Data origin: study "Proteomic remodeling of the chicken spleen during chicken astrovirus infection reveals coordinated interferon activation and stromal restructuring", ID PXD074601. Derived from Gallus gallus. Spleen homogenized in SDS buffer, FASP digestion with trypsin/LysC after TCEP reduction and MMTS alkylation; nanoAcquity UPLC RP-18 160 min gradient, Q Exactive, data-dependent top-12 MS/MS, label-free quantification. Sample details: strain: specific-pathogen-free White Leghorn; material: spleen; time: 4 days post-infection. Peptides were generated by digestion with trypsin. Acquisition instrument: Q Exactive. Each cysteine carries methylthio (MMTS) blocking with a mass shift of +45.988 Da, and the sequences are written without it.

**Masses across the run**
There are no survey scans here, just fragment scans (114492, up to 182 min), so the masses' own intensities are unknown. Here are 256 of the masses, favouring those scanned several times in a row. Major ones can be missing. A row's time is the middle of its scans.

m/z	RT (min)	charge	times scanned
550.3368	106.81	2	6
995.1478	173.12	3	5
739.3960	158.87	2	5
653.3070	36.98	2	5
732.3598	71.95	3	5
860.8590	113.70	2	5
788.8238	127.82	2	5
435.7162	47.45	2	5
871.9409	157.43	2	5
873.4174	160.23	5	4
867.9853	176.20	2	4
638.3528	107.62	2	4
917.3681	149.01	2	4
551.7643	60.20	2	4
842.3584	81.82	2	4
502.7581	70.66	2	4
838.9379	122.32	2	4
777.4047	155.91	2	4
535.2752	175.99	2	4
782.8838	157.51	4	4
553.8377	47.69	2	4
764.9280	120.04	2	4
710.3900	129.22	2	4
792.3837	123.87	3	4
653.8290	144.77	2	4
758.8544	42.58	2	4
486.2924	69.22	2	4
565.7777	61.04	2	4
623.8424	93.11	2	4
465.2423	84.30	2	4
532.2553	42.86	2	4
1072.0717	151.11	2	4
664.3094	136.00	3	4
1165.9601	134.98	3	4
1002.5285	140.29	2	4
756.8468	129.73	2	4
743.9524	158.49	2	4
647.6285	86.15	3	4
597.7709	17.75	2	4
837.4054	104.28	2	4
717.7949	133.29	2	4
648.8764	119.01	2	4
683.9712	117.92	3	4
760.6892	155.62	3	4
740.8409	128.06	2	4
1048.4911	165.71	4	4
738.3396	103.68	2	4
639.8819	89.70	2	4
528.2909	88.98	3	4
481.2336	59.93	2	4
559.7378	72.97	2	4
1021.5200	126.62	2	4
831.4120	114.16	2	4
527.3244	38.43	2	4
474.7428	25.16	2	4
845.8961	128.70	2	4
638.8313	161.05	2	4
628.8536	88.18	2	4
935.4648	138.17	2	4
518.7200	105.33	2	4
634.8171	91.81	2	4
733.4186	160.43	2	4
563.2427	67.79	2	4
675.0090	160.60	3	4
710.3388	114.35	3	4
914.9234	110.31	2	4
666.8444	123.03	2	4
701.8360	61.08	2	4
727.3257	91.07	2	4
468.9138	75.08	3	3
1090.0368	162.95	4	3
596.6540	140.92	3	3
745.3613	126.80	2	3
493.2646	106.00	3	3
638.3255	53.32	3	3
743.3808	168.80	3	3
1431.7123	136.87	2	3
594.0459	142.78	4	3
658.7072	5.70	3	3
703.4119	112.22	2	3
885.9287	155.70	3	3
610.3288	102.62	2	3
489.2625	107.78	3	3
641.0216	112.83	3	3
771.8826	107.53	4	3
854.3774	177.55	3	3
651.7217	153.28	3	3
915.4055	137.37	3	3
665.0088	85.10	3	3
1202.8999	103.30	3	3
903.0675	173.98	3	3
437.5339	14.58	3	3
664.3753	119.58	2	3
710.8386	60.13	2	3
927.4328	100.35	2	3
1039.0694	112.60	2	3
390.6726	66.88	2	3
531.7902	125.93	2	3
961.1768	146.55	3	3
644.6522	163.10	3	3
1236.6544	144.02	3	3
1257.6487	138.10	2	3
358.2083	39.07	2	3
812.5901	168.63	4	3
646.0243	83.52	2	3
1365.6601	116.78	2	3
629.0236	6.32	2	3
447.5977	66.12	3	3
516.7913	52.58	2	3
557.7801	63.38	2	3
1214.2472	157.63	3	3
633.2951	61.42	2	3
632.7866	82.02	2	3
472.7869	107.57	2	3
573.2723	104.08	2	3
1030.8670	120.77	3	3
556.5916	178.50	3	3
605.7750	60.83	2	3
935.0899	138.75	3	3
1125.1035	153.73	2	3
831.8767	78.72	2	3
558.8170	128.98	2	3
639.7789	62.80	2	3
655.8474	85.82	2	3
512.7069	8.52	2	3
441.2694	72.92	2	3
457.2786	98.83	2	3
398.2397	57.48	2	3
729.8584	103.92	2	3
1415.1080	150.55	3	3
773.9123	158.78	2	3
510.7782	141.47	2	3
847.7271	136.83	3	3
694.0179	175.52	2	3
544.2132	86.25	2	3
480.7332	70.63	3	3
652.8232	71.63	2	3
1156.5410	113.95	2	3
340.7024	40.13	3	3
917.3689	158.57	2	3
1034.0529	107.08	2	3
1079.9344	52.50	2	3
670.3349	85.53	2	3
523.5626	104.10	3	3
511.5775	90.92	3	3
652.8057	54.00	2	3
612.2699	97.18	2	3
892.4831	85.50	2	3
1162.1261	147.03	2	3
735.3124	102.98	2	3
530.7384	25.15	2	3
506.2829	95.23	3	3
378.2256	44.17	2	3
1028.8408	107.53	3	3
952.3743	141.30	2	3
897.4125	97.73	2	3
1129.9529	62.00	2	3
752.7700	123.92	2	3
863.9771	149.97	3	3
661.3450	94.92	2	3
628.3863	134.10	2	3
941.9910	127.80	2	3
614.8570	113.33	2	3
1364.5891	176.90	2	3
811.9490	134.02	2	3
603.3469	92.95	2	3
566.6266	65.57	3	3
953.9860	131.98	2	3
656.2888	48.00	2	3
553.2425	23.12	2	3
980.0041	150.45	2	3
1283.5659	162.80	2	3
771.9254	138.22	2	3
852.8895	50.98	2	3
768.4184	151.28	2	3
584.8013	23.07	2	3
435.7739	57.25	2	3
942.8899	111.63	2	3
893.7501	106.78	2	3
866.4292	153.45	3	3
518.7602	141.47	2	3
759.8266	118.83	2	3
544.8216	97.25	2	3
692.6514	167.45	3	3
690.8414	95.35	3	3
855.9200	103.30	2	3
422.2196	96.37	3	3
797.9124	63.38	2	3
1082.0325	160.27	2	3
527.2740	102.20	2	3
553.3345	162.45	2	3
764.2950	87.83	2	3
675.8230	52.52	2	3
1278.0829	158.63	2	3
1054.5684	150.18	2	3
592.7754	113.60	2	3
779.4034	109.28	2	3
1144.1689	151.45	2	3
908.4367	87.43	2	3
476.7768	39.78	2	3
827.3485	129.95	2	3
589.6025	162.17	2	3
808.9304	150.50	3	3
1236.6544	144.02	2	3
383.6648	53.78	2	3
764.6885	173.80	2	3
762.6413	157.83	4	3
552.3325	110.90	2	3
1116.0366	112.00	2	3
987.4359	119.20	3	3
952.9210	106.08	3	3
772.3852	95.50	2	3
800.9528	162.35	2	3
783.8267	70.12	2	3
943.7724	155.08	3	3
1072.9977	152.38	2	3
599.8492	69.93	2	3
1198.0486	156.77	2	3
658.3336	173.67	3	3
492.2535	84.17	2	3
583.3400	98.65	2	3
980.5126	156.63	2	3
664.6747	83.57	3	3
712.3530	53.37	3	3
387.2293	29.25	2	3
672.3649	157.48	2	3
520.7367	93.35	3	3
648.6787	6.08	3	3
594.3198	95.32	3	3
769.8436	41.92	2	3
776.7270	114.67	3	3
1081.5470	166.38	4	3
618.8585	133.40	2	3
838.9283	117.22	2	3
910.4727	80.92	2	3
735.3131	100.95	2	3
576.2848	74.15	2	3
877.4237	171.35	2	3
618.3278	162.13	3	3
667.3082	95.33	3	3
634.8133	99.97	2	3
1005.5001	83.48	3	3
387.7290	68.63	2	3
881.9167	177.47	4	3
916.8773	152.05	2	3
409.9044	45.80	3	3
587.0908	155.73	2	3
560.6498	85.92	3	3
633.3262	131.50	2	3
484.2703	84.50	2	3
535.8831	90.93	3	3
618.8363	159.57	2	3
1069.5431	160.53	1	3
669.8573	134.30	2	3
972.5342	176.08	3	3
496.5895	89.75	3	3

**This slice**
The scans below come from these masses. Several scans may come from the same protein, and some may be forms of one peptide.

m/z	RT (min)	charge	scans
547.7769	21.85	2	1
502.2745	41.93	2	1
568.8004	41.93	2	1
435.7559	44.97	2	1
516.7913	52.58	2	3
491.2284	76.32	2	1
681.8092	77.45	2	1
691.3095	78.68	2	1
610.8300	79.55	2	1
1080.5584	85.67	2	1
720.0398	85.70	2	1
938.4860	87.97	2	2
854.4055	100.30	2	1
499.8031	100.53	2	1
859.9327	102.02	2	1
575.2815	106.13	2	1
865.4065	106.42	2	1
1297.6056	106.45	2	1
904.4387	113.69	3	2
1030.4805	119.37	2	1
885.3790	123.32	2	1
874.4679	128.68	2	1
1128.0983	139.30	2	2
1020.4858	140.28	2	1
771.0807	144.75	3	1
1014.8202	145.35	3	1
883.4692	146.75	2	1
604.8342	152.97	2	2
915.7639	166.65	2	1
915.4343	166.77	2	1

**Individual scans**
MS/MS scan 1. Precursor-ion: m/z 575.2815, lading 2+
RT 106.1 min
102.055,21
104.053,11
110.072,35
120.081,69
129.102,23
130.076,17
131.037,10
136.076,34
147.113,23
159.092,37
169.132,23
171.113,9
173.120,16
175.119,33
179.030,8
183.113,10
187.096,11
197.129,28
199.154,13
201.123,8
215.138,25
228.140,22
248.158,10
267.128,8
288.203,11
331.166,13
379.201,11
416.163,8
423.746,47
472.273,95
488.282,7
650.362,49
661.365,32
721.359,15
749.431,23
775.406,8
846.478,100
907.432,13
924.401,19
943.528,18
Best candidate: GCPPVFNTLR, near certain, 99%
Annotated peaks:
imm F	120.08
int PV-CO	169.13
y1+	175.12
a2+	179.03
int PV	197.13
int TL	215.14
y2+	288.20
y7++	423.75
y8++	472.27
y5+	650.36
y6+	749.43
y7+	846.48
y8+	943.53

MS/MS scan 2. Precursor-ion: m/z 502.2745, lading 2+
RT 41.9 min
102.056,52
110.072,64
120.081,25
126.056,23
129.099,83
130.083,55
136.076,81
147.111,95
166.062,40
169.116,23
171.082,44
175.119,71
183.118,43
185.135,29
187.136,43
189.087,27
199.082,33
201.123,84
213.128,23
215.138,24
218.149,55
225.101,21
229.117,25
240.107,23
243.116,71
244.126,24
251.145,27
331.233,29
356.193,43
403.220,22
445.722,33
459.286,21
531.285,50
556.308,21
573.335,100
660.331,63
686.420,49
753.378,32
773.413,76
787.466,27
Best candidate: ESTLNQLAK, near certain, 99%
Annotated peaks:
a1+	102.06
y1+	147.11
a2+	189.09
y2-NH3+	201.12
y2+	218.15
y3+	331.23
int LNQ	356.19
y4+	459.29
y5-NH3+	556.31
y5+	573.34
y6+	686.42
y7+	787.47

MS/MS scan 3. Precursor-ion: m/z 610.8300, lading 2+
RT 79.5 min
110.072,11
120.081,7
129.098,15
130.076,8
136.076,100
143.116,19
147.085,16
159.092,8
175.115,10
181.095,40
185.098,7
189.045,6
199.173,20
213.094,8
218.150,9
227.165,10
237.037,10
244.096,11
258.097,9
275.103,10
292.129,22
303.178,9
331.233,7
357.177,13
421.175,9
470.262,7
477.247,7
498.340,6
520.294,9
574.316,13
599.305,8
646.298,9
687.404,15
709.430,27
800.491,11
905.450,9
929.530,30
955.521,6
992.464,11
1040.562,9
Best candidate: YQEIINEIAK, near certain, 99%
Annotated peaks:
imm Y	136.08
y2+	218.15
b2-NH3+	275.10
b2+	292.13
y3+	331.23
int INE	357.18
b3+	421.18
int EIIN	470.26
y9-H2O++	520.29
y5+	574.32
y6+	687.40
y7+	800.49
y8+	929.53
y9-NH3+	1040.56

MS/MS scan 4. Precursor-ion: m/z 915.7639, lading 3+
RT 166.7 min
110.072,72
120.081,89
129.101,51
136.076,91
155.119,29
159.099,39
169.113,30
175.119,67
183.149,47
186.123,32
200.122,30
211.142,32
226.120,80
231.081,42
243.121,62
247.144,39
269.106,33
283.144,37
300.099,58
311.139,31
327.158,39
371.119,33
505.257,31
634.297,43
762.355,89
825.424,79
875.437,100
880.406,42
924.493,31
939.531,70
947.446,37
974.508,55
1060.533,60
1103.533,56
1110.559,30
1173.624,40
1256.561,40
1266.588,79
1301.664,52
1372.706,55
Best candidate: DDSAPQPAGSVDQPLYEVIQEAMQR at M+1, likely, 80%; else DDSAPQ(+0.98)PAGSVDQPLYEVIQEAMQR, long shot, 5%
The 1 Da shift has two readings: isotope or deamidation.
Annotated peaks (top candidate):
imm Y	136.08
y1+	175.12
int PAG	226.12
b4-H2O+	371.12
y4+	505.26
y5+	634.30
y6+	762.36
y7+	875.44
y8+	974.51
y9+	1103.53

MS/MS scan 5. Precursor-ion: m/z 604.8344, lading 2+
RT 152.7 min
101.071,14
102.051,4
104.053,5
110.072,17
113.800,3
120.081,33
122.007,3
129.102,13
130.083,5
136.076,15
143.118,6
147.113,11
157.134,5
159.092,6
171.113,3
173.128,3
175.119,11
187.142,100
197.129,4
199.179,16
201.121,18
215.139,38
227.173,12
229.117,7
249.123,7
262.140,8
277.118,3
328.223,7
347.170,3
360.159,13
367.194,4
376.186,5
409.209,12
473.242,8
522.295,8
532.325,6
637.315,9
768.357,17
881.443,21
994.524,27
Best candidate: TIILMDLFDK, near certain, 99%
Annotated peaks:
imm M	104.05
imm F	120.08
y1-H2O+	129.10
y1+	147.11
a2+	187.14
b2-H2O+	197.13
int II-CO	199.18
int DL-CO	201.12
b2+	215.14
int II	227.17
int DL	229.12
y2+	262.14
b3+	328.22
int LMD	360.16
int DLF	376.19
y3+	409.21
int ILMD	473.24
y4+	522.30
y5+	637.32
y6+	768.36
y7+	881.44
y8+	994.52

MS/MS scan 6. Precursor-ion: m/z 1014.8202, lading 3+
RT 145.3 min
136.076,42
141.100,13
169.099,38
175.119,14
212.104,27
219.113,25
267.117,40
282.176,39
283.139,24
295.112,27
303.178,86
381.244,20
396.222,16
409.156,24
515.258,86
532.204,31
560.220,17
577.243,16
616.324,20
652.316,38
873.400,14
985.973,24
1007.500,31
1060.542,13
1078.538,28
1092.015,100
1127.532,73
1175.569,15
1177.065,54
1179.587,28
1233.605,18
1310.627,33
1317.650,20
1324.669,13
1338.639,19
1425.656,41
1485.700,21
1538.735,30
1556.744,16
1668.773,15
Best candidate: YMNPAIVAPDGFDIIDMTAGGQIHPDQR, near certain, 99%
Annotated peaks:
imm Y	136.08
int PA	169.10
y1+	175.12
int NP	212.10
a2+	267.12
int NPA	283.14
b2+	295.11
y2+	303.18
int NPAI	396.22
b3+	409.16
y4+	515.26
int PDGFD	532.20
b5-NH3+	560.22
b5+	577.24
y5+	652.32
y18++	985.97
y9+	1007.50
y10+	1078.54
y20++	1092.02
y21++	1127.53
y22++	1177.07
y11+	1179.59
y23++	1233.61
y12+	1310.63
y25++	1317.65
y13+	1425.66
y14+	1538.74

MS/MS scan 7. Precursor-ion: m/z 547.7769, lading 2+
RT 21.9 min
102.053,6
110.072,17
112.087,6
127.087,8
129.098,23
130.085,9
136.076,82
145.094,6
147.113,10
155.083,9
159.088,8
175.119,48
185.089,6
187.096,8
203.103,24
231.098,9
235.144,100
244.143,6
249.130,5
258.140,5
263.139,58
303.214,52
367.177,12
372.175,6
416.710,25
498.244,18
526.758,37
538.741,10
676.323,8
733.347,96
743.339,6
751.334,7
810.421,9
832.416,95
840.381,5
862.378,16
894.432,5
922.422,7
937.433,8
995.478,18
Best candidate: VYVGEEDKR, near certain, 99%
Annotated peaks:
imm E	102.05
imm R-NH3	112.09
imm Y	136.08
y1+	175.12
a2+	235.14
b2+	263.14
y2+	303.21
y6++	367.18
y7++	416.71
y8++	498.24
y5+	676.32
y6+	733.35
y7+	832.42
y8+	995.48

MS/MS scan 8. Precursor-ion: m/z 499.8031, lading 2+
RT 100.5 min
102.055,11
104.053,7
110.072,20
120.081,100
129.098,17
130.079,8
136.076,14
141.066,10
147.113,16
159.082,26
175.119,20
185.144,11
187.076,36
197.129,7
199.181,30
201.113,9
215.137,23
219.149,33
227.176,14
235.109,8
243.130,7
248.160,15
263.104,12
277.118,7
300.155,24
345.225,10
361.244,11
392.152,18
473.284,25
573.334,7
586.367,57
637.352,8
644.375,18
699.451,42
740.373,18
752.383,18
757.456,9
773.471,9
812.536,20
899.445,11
Best candidate: GELLLQLGR, near certain, 99%
Annotated peaks:
imm E	102.06
y1+	175.12
b3+	300.16
y3+	345.23
y4+	473.28
y5+	586.37
b6-NH3+	637.35
y6+	699.45
y7+	812.54

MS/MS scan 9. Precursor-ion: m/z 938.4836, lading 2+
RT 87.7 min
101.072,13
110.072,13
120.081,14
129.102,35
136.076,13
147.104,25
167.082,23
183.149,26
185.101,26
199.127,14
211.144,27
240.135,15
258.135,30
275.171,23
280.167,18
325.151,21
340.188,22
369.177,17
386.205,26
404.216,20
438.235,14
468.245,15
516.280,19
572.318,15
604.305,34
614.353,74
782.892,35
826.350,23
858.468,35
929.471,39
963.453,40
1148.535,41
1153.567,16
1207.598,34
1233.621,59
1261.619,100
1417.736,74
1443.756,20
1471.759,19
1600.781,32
Best candidate: RSQSIFEDGQLPIEQK at M+1, very likely, 90%
Annotated peaks:
imm Q	101.07
imm F	120.08
y1-H2O+	129.10
y2+	275.17
int PIE	340.19
y3-H2O+	386.21
y3+	404.22
int PIEQ	468.25
b5+	572.32
y5+	614.35
precursor-NH3++	929.47
b8+	963.45
b10+	1148.54
a11+	1233.62
b11+	1261.62
a13+	1443.76
b13+	1471.76
b14+	1600.78

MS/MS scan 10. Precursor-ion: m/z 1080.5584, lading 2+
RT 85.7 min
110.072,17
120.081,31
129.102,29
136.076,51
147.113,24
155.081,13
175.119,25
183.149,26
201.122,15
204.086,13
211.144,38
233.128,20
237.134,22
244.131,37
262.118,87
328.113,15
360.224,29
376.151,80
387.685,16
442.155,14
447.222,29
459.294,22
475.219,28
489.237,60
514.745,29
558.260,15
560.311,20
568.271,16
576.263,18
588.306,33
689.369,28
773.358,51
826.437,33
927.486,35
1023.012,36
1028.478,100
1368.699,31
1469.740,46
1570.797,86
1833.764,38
Best candidate: LPYDVTTEQALTHTEVVNK at M+2, near certain, 99%
Annotated peaks:
imm H	110.07
y1-H2O+	129.10
imm Y	136.08
y1+	147.11
a2+	183.15
int VT	201.12
b2+	211.14
y2-NH3+	244.13
y3+	360.22
int PYD	376.15
y4+	459.29
int PYDV	475.22
b4+	489.24
a5+	560.31
int PYDVT	576.26
b5+	588.31
y7+	826.44
y8+	927.49
y18++	1023.01
y12+	1368.70
b13+	1469.74
b14+	1570.80

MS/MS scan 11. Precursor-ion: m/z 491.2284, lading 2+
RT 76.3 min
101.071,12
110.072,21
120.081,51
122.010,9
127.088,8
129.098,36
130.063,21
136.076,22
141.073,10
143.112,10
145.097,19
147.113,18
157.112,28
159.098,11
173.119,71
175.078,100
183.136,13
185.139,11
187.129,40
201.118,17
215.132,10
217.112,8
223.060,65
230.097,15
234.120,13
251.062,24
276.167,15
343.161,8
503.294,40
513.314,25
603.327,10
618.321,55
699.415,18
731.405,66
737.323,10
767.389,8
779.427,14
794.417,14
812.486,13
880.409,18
Best candidate: TCLDNLTR, near certain, 99%
Annotated peaks:
a2+	223.06
y2+	276.17
int LDN	343.16
y4+	503.29
y5+	618.32
y6+	731.41
y7+	880.41

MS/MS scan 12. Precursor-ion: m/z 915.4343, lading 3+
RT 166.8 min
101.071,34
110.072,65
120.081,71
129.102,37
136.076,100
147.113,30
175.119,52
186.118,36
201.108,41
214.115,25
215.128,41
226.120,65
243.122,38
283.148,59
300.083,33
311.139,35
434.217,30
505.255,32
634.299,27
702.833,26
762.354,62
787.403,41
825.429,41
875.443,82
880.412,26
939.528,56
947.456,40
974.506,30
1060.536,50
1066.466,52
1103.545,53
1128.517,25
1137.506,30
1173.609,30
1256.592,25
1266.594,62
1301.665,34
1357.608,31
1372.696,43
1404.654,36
Best candidate: DDSAPQPAGSVDQPLYEVIQEAMQR, very likely, 90%
Annotated peaks:
imm Q	101.07
imm Y	136.08
y1+	175.12
int PAG	226.12
b3-H2O+	300.08
y3+	434.22
y4+	505.26
y5+	634.30
y6+	762.35
y7+	875.44
y8+	974.51
y9+	1103.55
y10+	1266.59

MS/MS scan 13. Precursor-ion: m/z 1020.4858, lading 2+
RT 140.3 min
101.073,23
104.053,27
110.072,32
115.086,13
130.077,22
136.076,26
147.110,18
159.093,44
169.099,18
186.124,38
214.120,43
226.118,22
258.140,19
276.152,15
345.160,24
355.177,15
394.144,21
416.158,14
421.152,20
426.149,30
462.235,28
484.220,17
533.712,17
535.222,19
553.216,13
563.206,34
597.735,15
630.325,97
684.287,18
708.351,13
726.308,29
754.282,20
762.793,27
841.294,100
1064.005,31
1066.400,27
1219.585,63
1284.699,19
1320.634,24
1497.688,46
Best candidate: NVMFDITPGEEVGDFEIK, very likely, 90%
Annotated peaks:
imm M	104.05
y1+	147.11
a2+	186.12
b2+	214.12
b3+	345.16
int MFD	394.14
y6+	708.35
y11+	1219.59
y12+	1320.63

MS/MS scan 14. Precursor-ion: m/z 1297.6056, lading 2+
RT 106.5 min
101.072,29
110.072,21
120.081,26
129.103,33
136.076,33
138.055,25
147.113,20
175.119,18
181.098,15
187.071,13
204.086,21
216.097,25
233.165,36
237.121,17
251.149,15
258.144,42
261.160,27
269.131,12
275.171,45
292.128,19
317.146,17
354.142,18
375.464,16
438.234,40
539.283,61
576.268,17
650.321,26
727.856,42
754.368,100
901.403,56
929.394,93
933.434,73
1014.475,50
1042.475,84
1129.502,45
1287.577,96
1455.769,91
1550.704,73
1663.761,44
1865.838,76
Best candidate: LFEGESEHLSSMNTYLSQTYQK at M+2, very likely, 90%
Annotated peaks:
imm Q	101.07
imm H	110.07
imm F	120.08
y1-H2O+	129.10
imm Y	136.08
y1+	147.11
int EG	187.07
int NT	216.10
a2+	233.17
int HL	251.15
y2-NH3+	258.14
b2+	261.16
y2+	275.17
int YQ	292.13
int SQT	317.15
int SEH	354.14
y3+	438.23
y4+	539.28
b5+	576.27
y5-NH3+	650.32
y6+	754.37
a8+	901.40
b8+	929.39
b9+	1042.48
b10+	1129.50
precursor-H2O++	1287.58
y13+	1550.70

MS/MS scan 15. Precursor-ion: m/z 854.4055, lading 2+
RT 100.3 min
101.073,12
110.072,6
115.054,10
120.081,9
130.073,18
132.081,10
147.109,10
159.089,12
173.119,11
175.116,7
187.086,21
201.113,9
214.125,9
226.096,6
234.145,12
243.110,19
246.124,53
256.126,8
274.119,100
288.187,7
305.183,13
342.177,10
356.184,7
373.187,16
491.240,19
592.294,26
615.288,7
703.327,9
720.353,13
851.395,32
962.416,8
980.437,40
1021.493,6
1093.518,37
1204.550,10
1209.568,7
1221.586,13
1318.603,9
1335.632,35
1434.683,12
Best candidate: SWVNQLEMQTGEASK, near certain, 99%
Annotated peaks:
y2+	234.15
int NQ	243.11
a2+	246.12
b2+	274.12
y3+	305.18
int VNQ	342.18
b3+	373.19
y6+	592.29
b5+	615.29
y7-NH3+	703.33
y7+	720.35
y8+	851.40
y9-H2O+	962.42
y9+	980.44
y10+	1093.52
y11-NH3+	1204.55
y11+	1221.59
y12-NH3+	1318.60
y12+	1335.63
y13+	1434.68

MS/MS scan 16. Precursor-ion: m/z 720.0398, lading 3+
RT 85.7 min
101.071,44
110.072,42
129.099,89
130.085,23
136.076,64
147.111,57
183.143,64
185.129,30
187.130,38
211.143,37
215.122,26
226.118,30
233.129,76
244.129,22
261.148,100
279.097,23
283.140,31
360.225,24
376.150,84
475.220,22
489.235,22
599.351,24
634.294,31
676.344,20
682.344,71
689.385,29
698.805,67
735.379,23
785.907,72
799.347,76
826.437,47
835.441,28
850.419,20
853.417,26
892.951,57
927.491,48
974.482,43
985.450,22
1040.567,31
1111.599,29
Best candidate: LPYDVTTEQALTHTEVVNK, near certain, 99%
Annotated peaks:
imm Q	101.07
imm H	110.07
y1-NH3+	130.09
imm Y	136.08
y1+	147.11
int AL	185.13
b2+	211.14
y2-NH3+	244.13
int YD	279.10
y3+	360.23
int PYD	376.15
int PYDV	475.22
b4+	489.24
y12-NH3++	676.34
y18+++	682.34
y6+	689.39
b13++	735.38
y14++	785.91
y7+	826.44
y15++	835.44
b15++	850.42
y16++	892.95
y8+	927.49
y17++	974.48
y9+	1040.57
y10+	1111.60

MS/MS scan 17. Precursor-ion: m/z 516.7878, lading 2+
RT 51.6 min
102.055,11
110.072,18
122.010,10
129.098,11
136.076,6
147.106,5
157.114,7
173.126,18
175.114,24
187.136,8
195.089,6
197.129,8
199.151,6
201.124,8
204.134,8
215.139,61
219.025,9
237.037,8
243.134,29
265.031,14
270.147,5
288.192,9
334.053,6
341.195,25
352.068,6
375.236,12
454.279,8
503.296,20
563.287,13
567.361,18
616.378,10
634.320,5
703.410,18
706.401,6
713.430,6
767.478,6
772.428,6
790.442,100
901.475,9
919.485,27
Best candidate: LESSIQSLR, near certain, 99%
Annotated peaks:
imm E	102.06
int SI	201.12
a2+	215.14
b2+	243.13
y3+	375.24
y4+	503.30
y5+	616.38
y6+	703.41
y7-H2O+	772.43
y7+	790.44
y8-H2O+	901.48
y8+	919.49
Likely also present: CDSILIHGK (2+), giving y2+ 204.13, b2+ 265.03, y3+ 341.20, y4+ 454.28, y5+ 567.36, y7+ 767.48

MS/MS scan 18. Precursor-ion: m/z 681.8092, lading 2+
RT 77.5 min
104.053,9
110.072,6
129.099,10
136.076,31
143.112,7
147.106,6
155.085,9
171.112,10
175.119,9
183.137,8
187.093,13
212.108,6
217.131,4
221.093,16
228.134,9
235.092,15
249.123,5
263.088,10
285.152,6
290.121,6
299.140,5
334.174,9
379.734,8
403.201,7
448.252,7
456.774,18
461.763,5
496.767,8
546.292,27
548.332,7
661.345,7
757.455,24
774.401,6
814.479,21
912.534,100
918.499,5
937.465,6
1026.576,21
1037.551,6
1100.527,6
Best candidate: MMYYLDPSSQK, very likely, 90%
Annotated peaks:
imm M	104.05
imm Y	136.08
a2+	235.09
b2+	263.09
y5+	546.29
y7+	774.40
y8+	937.47
y9+	1100.53

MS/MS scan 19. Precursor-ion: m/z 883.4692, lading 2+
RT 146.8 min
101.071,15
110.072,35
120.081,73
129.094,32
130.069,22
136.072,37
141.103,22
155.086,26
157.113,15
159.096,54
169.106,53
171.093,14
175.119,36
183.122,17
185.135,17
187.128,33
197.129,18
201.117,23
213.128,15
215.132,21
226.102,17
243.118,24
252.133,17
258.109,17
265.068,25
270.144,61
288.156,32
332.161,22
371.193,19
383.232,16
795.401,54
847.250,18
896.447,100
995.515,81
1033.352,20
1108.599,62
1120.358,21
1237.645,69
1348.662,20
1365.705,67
Best candidate: VSTIQELVTGYEASLR, near certain, 99%
Annotated peaks:
imm Q	101.07
y1+	175.12
int QE	258.11
b3-H2O+	270.14
b3+	288.16
int IQE	371.19
b4-H2O+	383.23
y7+	795.40
y8+	896.45
y9+	995.52
y10+	1108.60
y11+	1237.65
y12+	1365.71

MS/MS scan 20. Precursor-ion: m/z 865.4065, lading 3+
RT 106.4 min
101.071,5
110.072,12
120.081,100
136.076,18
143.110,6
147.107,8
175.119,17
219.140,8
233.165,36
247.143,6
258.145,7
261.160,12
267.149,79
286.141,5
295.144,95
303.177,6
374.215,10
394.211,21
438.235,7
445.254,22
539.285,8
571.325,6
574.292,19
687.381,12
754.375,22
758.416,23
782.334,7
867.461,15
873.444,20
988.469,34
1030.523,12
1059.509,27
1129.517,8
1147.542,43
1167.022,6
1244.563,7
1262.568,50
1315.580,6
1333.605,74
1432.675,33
Best candidate: LFEGESEHLSSMNTYLSQTYQK at M+2, likely, 80%; else LFEGESEHLSSMN(+0.98)TYLSQTYQK at M+1, long shot, 10%
The 1 Da shift has two readings: isotope or deamidation.
Annotated peaks (top candidate):
imm Q	101.07
imm H	110.07
imm F	120.08
imm Y	136.08
a2+	233.17
y2-NH3+	258.15
b2+	261.16
y3+	438.24
y4+	539.29
y6+	754.38
y7+	867.46
y8+	1030.52
b10+	1129.52

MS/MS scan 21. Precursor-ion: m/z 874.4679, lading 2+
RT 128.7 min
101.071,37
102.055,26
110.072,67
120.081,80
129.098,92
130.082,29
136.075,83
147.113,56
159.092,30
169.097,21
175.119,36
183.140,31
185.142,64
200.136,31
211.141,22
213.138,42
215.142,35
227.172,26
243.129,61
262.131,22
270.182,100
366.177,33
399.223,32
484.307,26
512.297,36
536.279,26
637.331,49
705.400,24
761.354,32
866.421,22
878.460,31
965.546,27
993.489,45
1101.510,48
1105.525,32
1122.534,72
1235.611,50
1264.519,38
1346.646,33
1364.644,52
Best candidate: GVILEIEDLQTNQFK at M+1, near certain, 99%
Annotated peaks:
imm Q	101.07
imm E	102.06
imm F	120.08
y1+	147.11
b3+	270.18
a5+	484.31
b5+	512.30
y4+	536.28
y5+	637.33
y7+	878.46
y8+	993.49
y9-NH3+	1105.53
y9+	1122.53
y10+	1235.61
y11-H2O+	1346.65
y11+	1364.64

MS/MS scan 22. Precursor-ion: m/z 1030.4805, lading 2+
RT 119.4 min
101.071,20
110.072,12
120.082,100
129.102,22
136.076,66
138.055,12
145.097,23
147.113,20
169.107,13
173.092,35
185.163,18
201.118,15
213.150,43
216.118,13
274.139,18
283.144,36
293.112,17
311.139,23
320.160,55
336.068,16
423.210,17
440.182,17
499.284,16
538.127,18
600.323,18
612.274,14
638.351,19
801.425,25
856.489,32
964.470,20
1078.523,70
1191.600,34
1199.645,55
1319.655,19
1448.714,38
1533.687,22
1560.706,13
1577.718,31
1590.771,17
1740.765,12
Best candidate: TAFYEEQINYYNTYIK, very likely, 90%
Annotated peaks:
imm Q	101.07
imm F	120.08
y1-H2O+	129.10
imm Y	136.08
a2+	145.10
y1+	147.11
b2+	173.09
int FY-CO	283.14
int YE	293.11
int FY	311.14
b3+	320.16
int FYE	440.18
b5+	612.27
y5+	638.35
y6+	801.43
y7+	964.47
y8+	1078.52
y9+	1191.60
y10+	1319.66
y11+	1448.71
y12-NH3+	1560.71
y12+	1577.72

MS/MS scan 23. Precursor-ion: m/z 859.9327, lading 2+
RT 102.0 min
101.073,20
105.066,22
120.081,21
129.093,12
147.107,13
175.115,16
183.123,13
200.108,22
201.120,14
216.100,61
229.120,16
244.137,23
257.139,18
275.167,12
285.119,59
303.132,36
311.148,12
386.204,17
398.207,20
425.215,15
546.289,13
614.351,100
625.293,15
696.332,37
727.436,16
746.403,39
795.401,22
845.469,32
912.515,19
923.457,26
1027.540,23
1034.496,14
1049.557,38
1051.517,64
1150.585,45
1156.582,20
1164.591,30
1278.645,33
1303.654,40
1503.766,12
Best candidate: SQSIFEDGQLPIEQK, near certain, 99%
Annotated peaks:
imm F	120.08
b2+	216.10
y2+	275.17
b3-H2O+	285.12
b3+	303.13
y3-H2O+	386.20
b4-H2O+	398.21
y5+	614.35
y6+	727.44
y8+	912.52
y9+	1027.54
y10+	1156.58
y11+	1303.65
y13+	1503.77

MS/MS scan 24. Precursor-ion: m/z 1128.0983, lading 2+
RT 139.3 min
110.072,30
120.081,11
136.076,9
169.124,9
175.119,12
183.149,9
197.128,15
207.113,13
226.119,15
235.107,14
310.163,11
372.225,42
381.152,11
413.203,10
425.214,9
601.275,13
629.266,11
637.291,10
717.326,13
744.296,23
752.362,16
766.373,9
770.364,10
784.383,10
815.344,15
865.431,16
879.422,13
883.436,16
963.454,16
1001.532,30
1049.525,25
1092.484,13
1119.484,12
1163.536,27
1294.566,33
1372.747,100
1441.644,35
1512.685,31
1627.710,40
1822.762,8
Best candidate: VPLSDGNSIPLLGLGTYADPQK, very likely, 90%
Annotated peaks:
imm Y	136.08
b2+	197.13
y3+	372.23
int PLSD	413.20
b8-H2O+	752.36
b8+	770.36
y8+	879.42
y10+	1049.53
y13+	1372.75
Likely also present: SFEAGHDAFMAEFVYEYSR (2+), giving y1+ 175.12, b2+ 235.11, y3+ 425.21, b6+ 629.27, b7+ 744.30, y7+ 963.45, y9+ 1163.54, y11+ 1441.64, y12+ 1512.69, y13+ 1627.71

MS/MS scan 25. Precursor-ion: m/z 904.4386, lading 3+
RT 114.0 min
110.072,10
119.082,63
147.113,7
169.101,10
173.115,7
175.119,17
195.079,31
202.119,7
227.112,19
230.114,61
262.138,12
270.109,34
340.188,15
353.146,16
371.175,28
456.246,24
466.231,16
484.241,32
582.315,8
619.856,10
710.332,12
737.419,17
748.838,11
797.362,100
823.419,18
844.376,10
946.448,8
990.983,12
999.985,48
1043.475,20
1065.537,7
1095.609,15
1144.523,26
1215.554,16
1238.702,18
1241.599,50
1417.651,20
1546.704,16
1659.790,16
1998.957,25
Best candidate: TQPGDTLPEILETTATAQQESEHSK, very likely, 90%
Annotated peaks:
imm H	110.07
y1+	147.11
a2+	202.12
b2+	230.11
int PGD	270.11
int LPE	340.19
int PGDTL	484.24
int PEILE	582.32
y7+	844.38
y18-H2O++	990.98
y18++	999.99
y9+	1043.48
y10+	1144.52
y11+	1215.55
y23++	1241.60
y13+	1417.65
y14+	1546.70
y15+	1659.79
y18+	1998.96

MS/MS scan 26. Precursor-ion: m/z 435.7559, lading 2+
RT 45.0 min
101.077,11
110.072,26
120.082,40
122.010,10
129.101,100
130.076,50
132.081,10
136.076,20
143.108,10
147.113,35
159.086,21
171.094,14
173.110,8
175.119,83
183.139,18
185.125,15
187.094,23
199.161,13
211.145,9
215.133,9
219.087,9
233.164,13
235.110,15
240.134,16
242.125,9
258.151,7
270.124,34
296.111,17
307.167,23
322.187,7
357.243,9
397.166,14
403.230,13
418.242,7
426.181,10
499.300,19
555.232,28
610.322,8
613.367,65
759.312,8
Best candidate: unassigned

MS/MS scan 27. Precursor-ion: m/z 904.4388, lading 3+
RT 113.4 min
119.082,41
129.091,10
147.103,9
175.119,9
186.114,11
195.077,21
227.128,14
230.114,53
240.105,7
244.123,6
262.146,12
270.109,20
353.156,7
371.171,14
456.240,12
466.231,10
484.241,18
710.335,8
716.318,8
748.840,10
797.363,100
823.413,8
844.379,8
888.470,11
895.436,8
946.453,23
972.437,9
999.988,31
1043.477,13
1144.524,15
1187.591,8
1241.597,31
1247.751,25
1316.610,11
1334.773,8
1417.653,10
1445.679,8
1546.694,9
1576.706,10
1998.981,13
Same precursor as scan 25. Recurring here: that scan's y7+, y9+, y10+, y13+, y14+, y18+, y18++ and y23++.
Best candidate: TQPGDTLPEILETTATAQQESEHSK, very likely, 90%
Annotated peaks:
b2+	230.11
int PGD	270.11
int PGDTL	484.24
y6+	716.32
y7+	844.38
y8+	972.44
y18++	999.99
y9+	1043.48
y10+	1144.52
y23++	1241.60
y12+	1316.61
y13+	1417.65
y14+	1546.69
y18+	1998.98

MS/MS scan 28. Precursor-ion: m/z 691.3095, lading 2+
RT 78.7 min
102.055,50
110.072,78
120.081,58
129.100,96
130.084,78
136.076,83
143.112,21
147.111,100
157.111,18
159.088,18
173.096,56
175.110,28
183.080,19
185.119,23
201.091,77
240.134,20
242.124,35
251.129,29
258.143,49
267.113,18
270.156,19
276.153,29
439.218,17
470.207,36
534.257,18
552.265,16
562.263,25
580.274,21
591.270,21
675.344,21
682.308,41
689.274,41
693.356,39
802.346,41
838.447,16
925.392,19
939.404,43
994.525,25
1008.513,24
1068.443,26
Best candidate: EALEHLCTYEK, near certain, 99%
Annotated peaks:
a1+	102.06
imm H	110.07
y1-NH3+	130.08
imm Y	136.08
y1+	147.11
b2+	201.09
y2-H2O+	258.14
y2+	276.15
y3+	439.22
y7++	470.21
b5-H2O+	562.26
b5+	580.27
y9++	591.27
b6-H2O+	675.34
precursor-H2O++	682.31
b6+	693.36
y6+	802.35
b8-H2O+	925.39
y7+	939.40
y8+	1068.44

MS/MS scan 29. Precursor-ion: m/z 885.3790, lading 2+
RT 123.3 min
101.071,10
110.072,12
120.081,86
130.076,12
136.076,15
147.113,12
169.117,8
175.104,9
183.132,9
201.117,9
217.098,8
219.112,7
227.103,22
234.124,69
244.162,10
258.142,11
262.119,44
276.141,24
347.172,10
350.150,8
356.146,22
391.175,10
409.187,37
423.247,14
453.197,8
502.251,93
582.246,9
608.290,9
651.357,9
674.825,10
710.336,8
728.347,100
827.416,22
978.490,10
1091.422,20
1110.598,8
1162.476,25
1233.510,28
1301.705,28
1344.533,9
Best candidate: NFFQAACDVPEPEEK, near certain, 99%
Annotated peaks:
imm Q	101.07
imm F	120.08
y1+	147.11
int PE	227.10
a2+	234.12
y2-H2O+	258.14
b2+	262.12
int FQA	347.17
int EPE	356.15
b3-H2O+	391.18
b3+	409.19
int PEPE	453.20
y4+	502.25
y6-H2O+	710.34
y6+	728.35
y7+	827.42
y10+	1162.48
y11+	1233.51

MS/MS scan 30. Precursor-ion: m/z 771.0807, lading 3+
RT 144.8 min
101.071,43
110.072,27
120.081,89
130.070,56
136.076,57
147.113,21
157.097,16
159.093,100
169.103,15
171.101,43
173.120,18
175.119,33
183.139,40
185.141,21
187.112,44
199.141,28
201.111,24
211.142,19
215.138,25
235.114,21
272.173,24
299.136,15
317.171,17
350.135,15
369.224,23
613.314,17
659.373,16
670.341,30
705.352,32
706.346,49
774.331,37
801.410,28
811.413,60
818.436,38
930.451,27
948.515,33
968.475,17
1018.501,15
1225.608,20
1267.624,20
Best candidate: STQVPHFLLEDLLLDEGTRK, very likely, 90%
Annotated peaks:
imm Q	101.07
imm H	110.07
imm F	120.08
y1+	147.11
b3-H2O+	299.14
y6+	705.35
y7-NH3+	801.41
y7+	818.44
y16++	948.52
b11+	1267.62

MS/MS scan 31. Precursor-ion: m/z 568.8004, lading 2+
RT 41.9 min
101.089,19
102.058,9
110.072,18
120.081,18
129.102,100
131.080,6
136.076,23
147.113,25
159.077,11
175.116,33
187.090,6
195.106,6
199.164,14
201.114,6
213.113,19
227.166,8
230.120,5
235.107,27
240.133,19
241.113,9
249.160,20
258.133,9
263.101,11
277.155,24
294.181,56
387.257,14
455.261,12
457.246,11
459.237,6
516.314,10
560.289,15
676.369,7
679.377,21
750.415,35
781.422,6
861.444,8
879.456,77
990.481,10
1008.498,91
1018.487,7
Best candidate: KEEAYELVR, near certain, 99%
Annotated peaks:
imm Y	136.08
y1+	175.12
int AY	235.11
b2-H2O+	240.13
y4+	516.31
precursor-NH3++	560.29
y5+	679.38
y6+	750.42
y7-H2O+	861.44
y7+	879.46
y8-H2O+	990.48
y8+	1008.50

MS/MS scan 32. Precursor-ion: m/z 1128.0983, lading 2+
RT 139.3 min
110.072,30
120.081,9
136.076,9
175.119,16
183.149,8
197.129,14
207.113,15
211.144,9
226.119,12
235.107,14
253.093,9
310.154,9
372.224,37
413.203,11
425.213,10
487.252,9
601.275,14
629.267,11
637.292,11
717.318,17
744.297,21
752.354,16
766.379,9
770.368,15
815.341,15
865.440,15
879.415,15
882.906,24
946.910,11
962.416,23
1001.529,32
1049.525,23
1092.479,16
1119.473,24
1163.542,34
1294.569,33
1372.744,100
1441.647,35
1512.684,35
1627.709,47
Same precursor as scan 24 and at about the same time. Recurring here: scan 24's b2+, b8+, y3+, y8+, y10+ and y13+.
Best candidate: VPLSDGNSIPLLGLGTYADPQK, very likely, 90%
Annotated peaks:
imm Y	136.08
b2+	197.13
y3+	372.22
int PLSD	413.20
y4+	487.25
b8-H2O+	752.35
b8+	770.37
b9-H2O+	865.44
y8+	879.42
y10+	1049.53
y13+	1372.74
Likely also present: SFEAGHDAFMAEFVYEYSR (2+), giving y1+ 175.12, b2+ 235.11, y3+ 425.21, b6+ 629.27, y5+ 717.32, b7+ 744.30, y9+ 1163.54, y10+ 1294.57, y11+ 1441.65, y12+ 1512.68, y13+ 1627.71

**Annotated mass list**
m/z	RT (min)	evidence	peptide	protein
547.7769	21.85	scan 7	VYVGEEDKR	PIP4K2C
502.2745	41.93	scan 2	ESTLNQLAK	IQGAP2
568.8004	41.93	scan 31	KEEAYELVR	NAA15
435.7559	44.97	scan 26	not assigned	-
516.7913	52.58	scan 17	LESSIQSLR	IQGAP2
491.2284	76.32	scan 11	TCLDNLTR	IQGAP2
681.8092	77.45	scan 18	MMYYLDPSSQK	NAA15
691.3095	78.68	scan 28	EALEHLCTYEK	NAA15
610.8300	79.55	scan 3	YQEIINEIAK	IQGAP2
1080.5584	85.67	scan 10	LPYDVTTEQALTHTEVVNK at M+2	IQGAP2
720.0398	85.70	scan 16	LPYDVTTEQALTHTEVVNK	IQGAP2
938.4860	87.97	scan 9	RSQSIFEDGQLPIEQK at M+1	IQGAP2
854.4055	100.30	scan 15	SWVNQLEMQTGEASK	IQGAP2
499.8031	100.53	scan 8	GELLLQLGR	NAA15
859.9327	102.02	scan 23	SQSIFEDGQLPIEQK	IQGAP2
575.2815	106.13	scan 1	GCPPVFNTLR	NAA15
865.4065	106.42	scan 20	LFEGESEHLSSMNTYLSQTYQK at M+2 (uncertain)	IQGAP2
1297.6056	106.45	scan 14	LFEGESEHLSSMNTYLSQTYQK at M+2	IQGAP2
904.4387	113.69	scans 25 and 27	TQPGDTLPEILETTATAQQESEHSK	IQGAP2
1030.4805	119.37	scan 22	TAFYEEQINYYNTYIK	IQGAP2
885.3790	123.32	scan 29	NFFQAACDVPEPEEK	IQGAP2
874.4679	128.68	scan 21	GVILEIEDLQTNQFK at M+1	IQGAP2
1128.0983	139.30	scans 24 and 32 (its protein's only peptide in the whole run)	VPLSDGNSIPLLGLGTYADPQK	AKR1D1 (rests on one peptide)
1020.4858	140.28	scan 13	NVMFDITPGEEVGDFEIK	IQGAP2
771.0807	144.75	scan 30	STQVPHFLLEDLLLDEGTRK	DHX29
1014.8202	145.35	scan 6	YMNPAIVAPDGFDIIDMTAGGQIHPDQR	IQGAP2
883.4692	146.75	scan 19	VSTIQELVTGYEASLR	a variant or close relative of NAA15
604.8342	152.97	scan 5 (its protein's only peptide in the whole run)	TIILMDLFDK	ACSL5 (rests on one peptide)
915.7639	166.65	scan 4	DDSAPQPAGSVDQPLYEVIQEAMQR at M+1 (uncertain)	AGL
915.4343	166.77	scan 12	DDSAPQPAGSVDQPLYEVIQEAMQR	AGL

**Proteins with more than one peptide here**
- Scans 1, 8, 18, 19, 28 and 31: 6 peptides of N-alpha-acetyltransferase 15, NatA auxiliary subunit (NAA15, F1NVR6) or of its close relatives.
- Scans 2, 3, 6, 9, 10, 11, 13, 14, 15, 16, 17, 20, 21, 22, 23, 25, 27 and 29: 15 peptides of IQ motif containing GTPase activating protein 2 (IQGAP2, A0A8V0Y7K9). These scans cover residues 1093-1135, 1191-1218, 1236-1257, 1260-1274, 1350-1358, 1396-1420, 1438-1453, 1476-1485, 1515-1538 and 1575-1607 of its 1660 residues.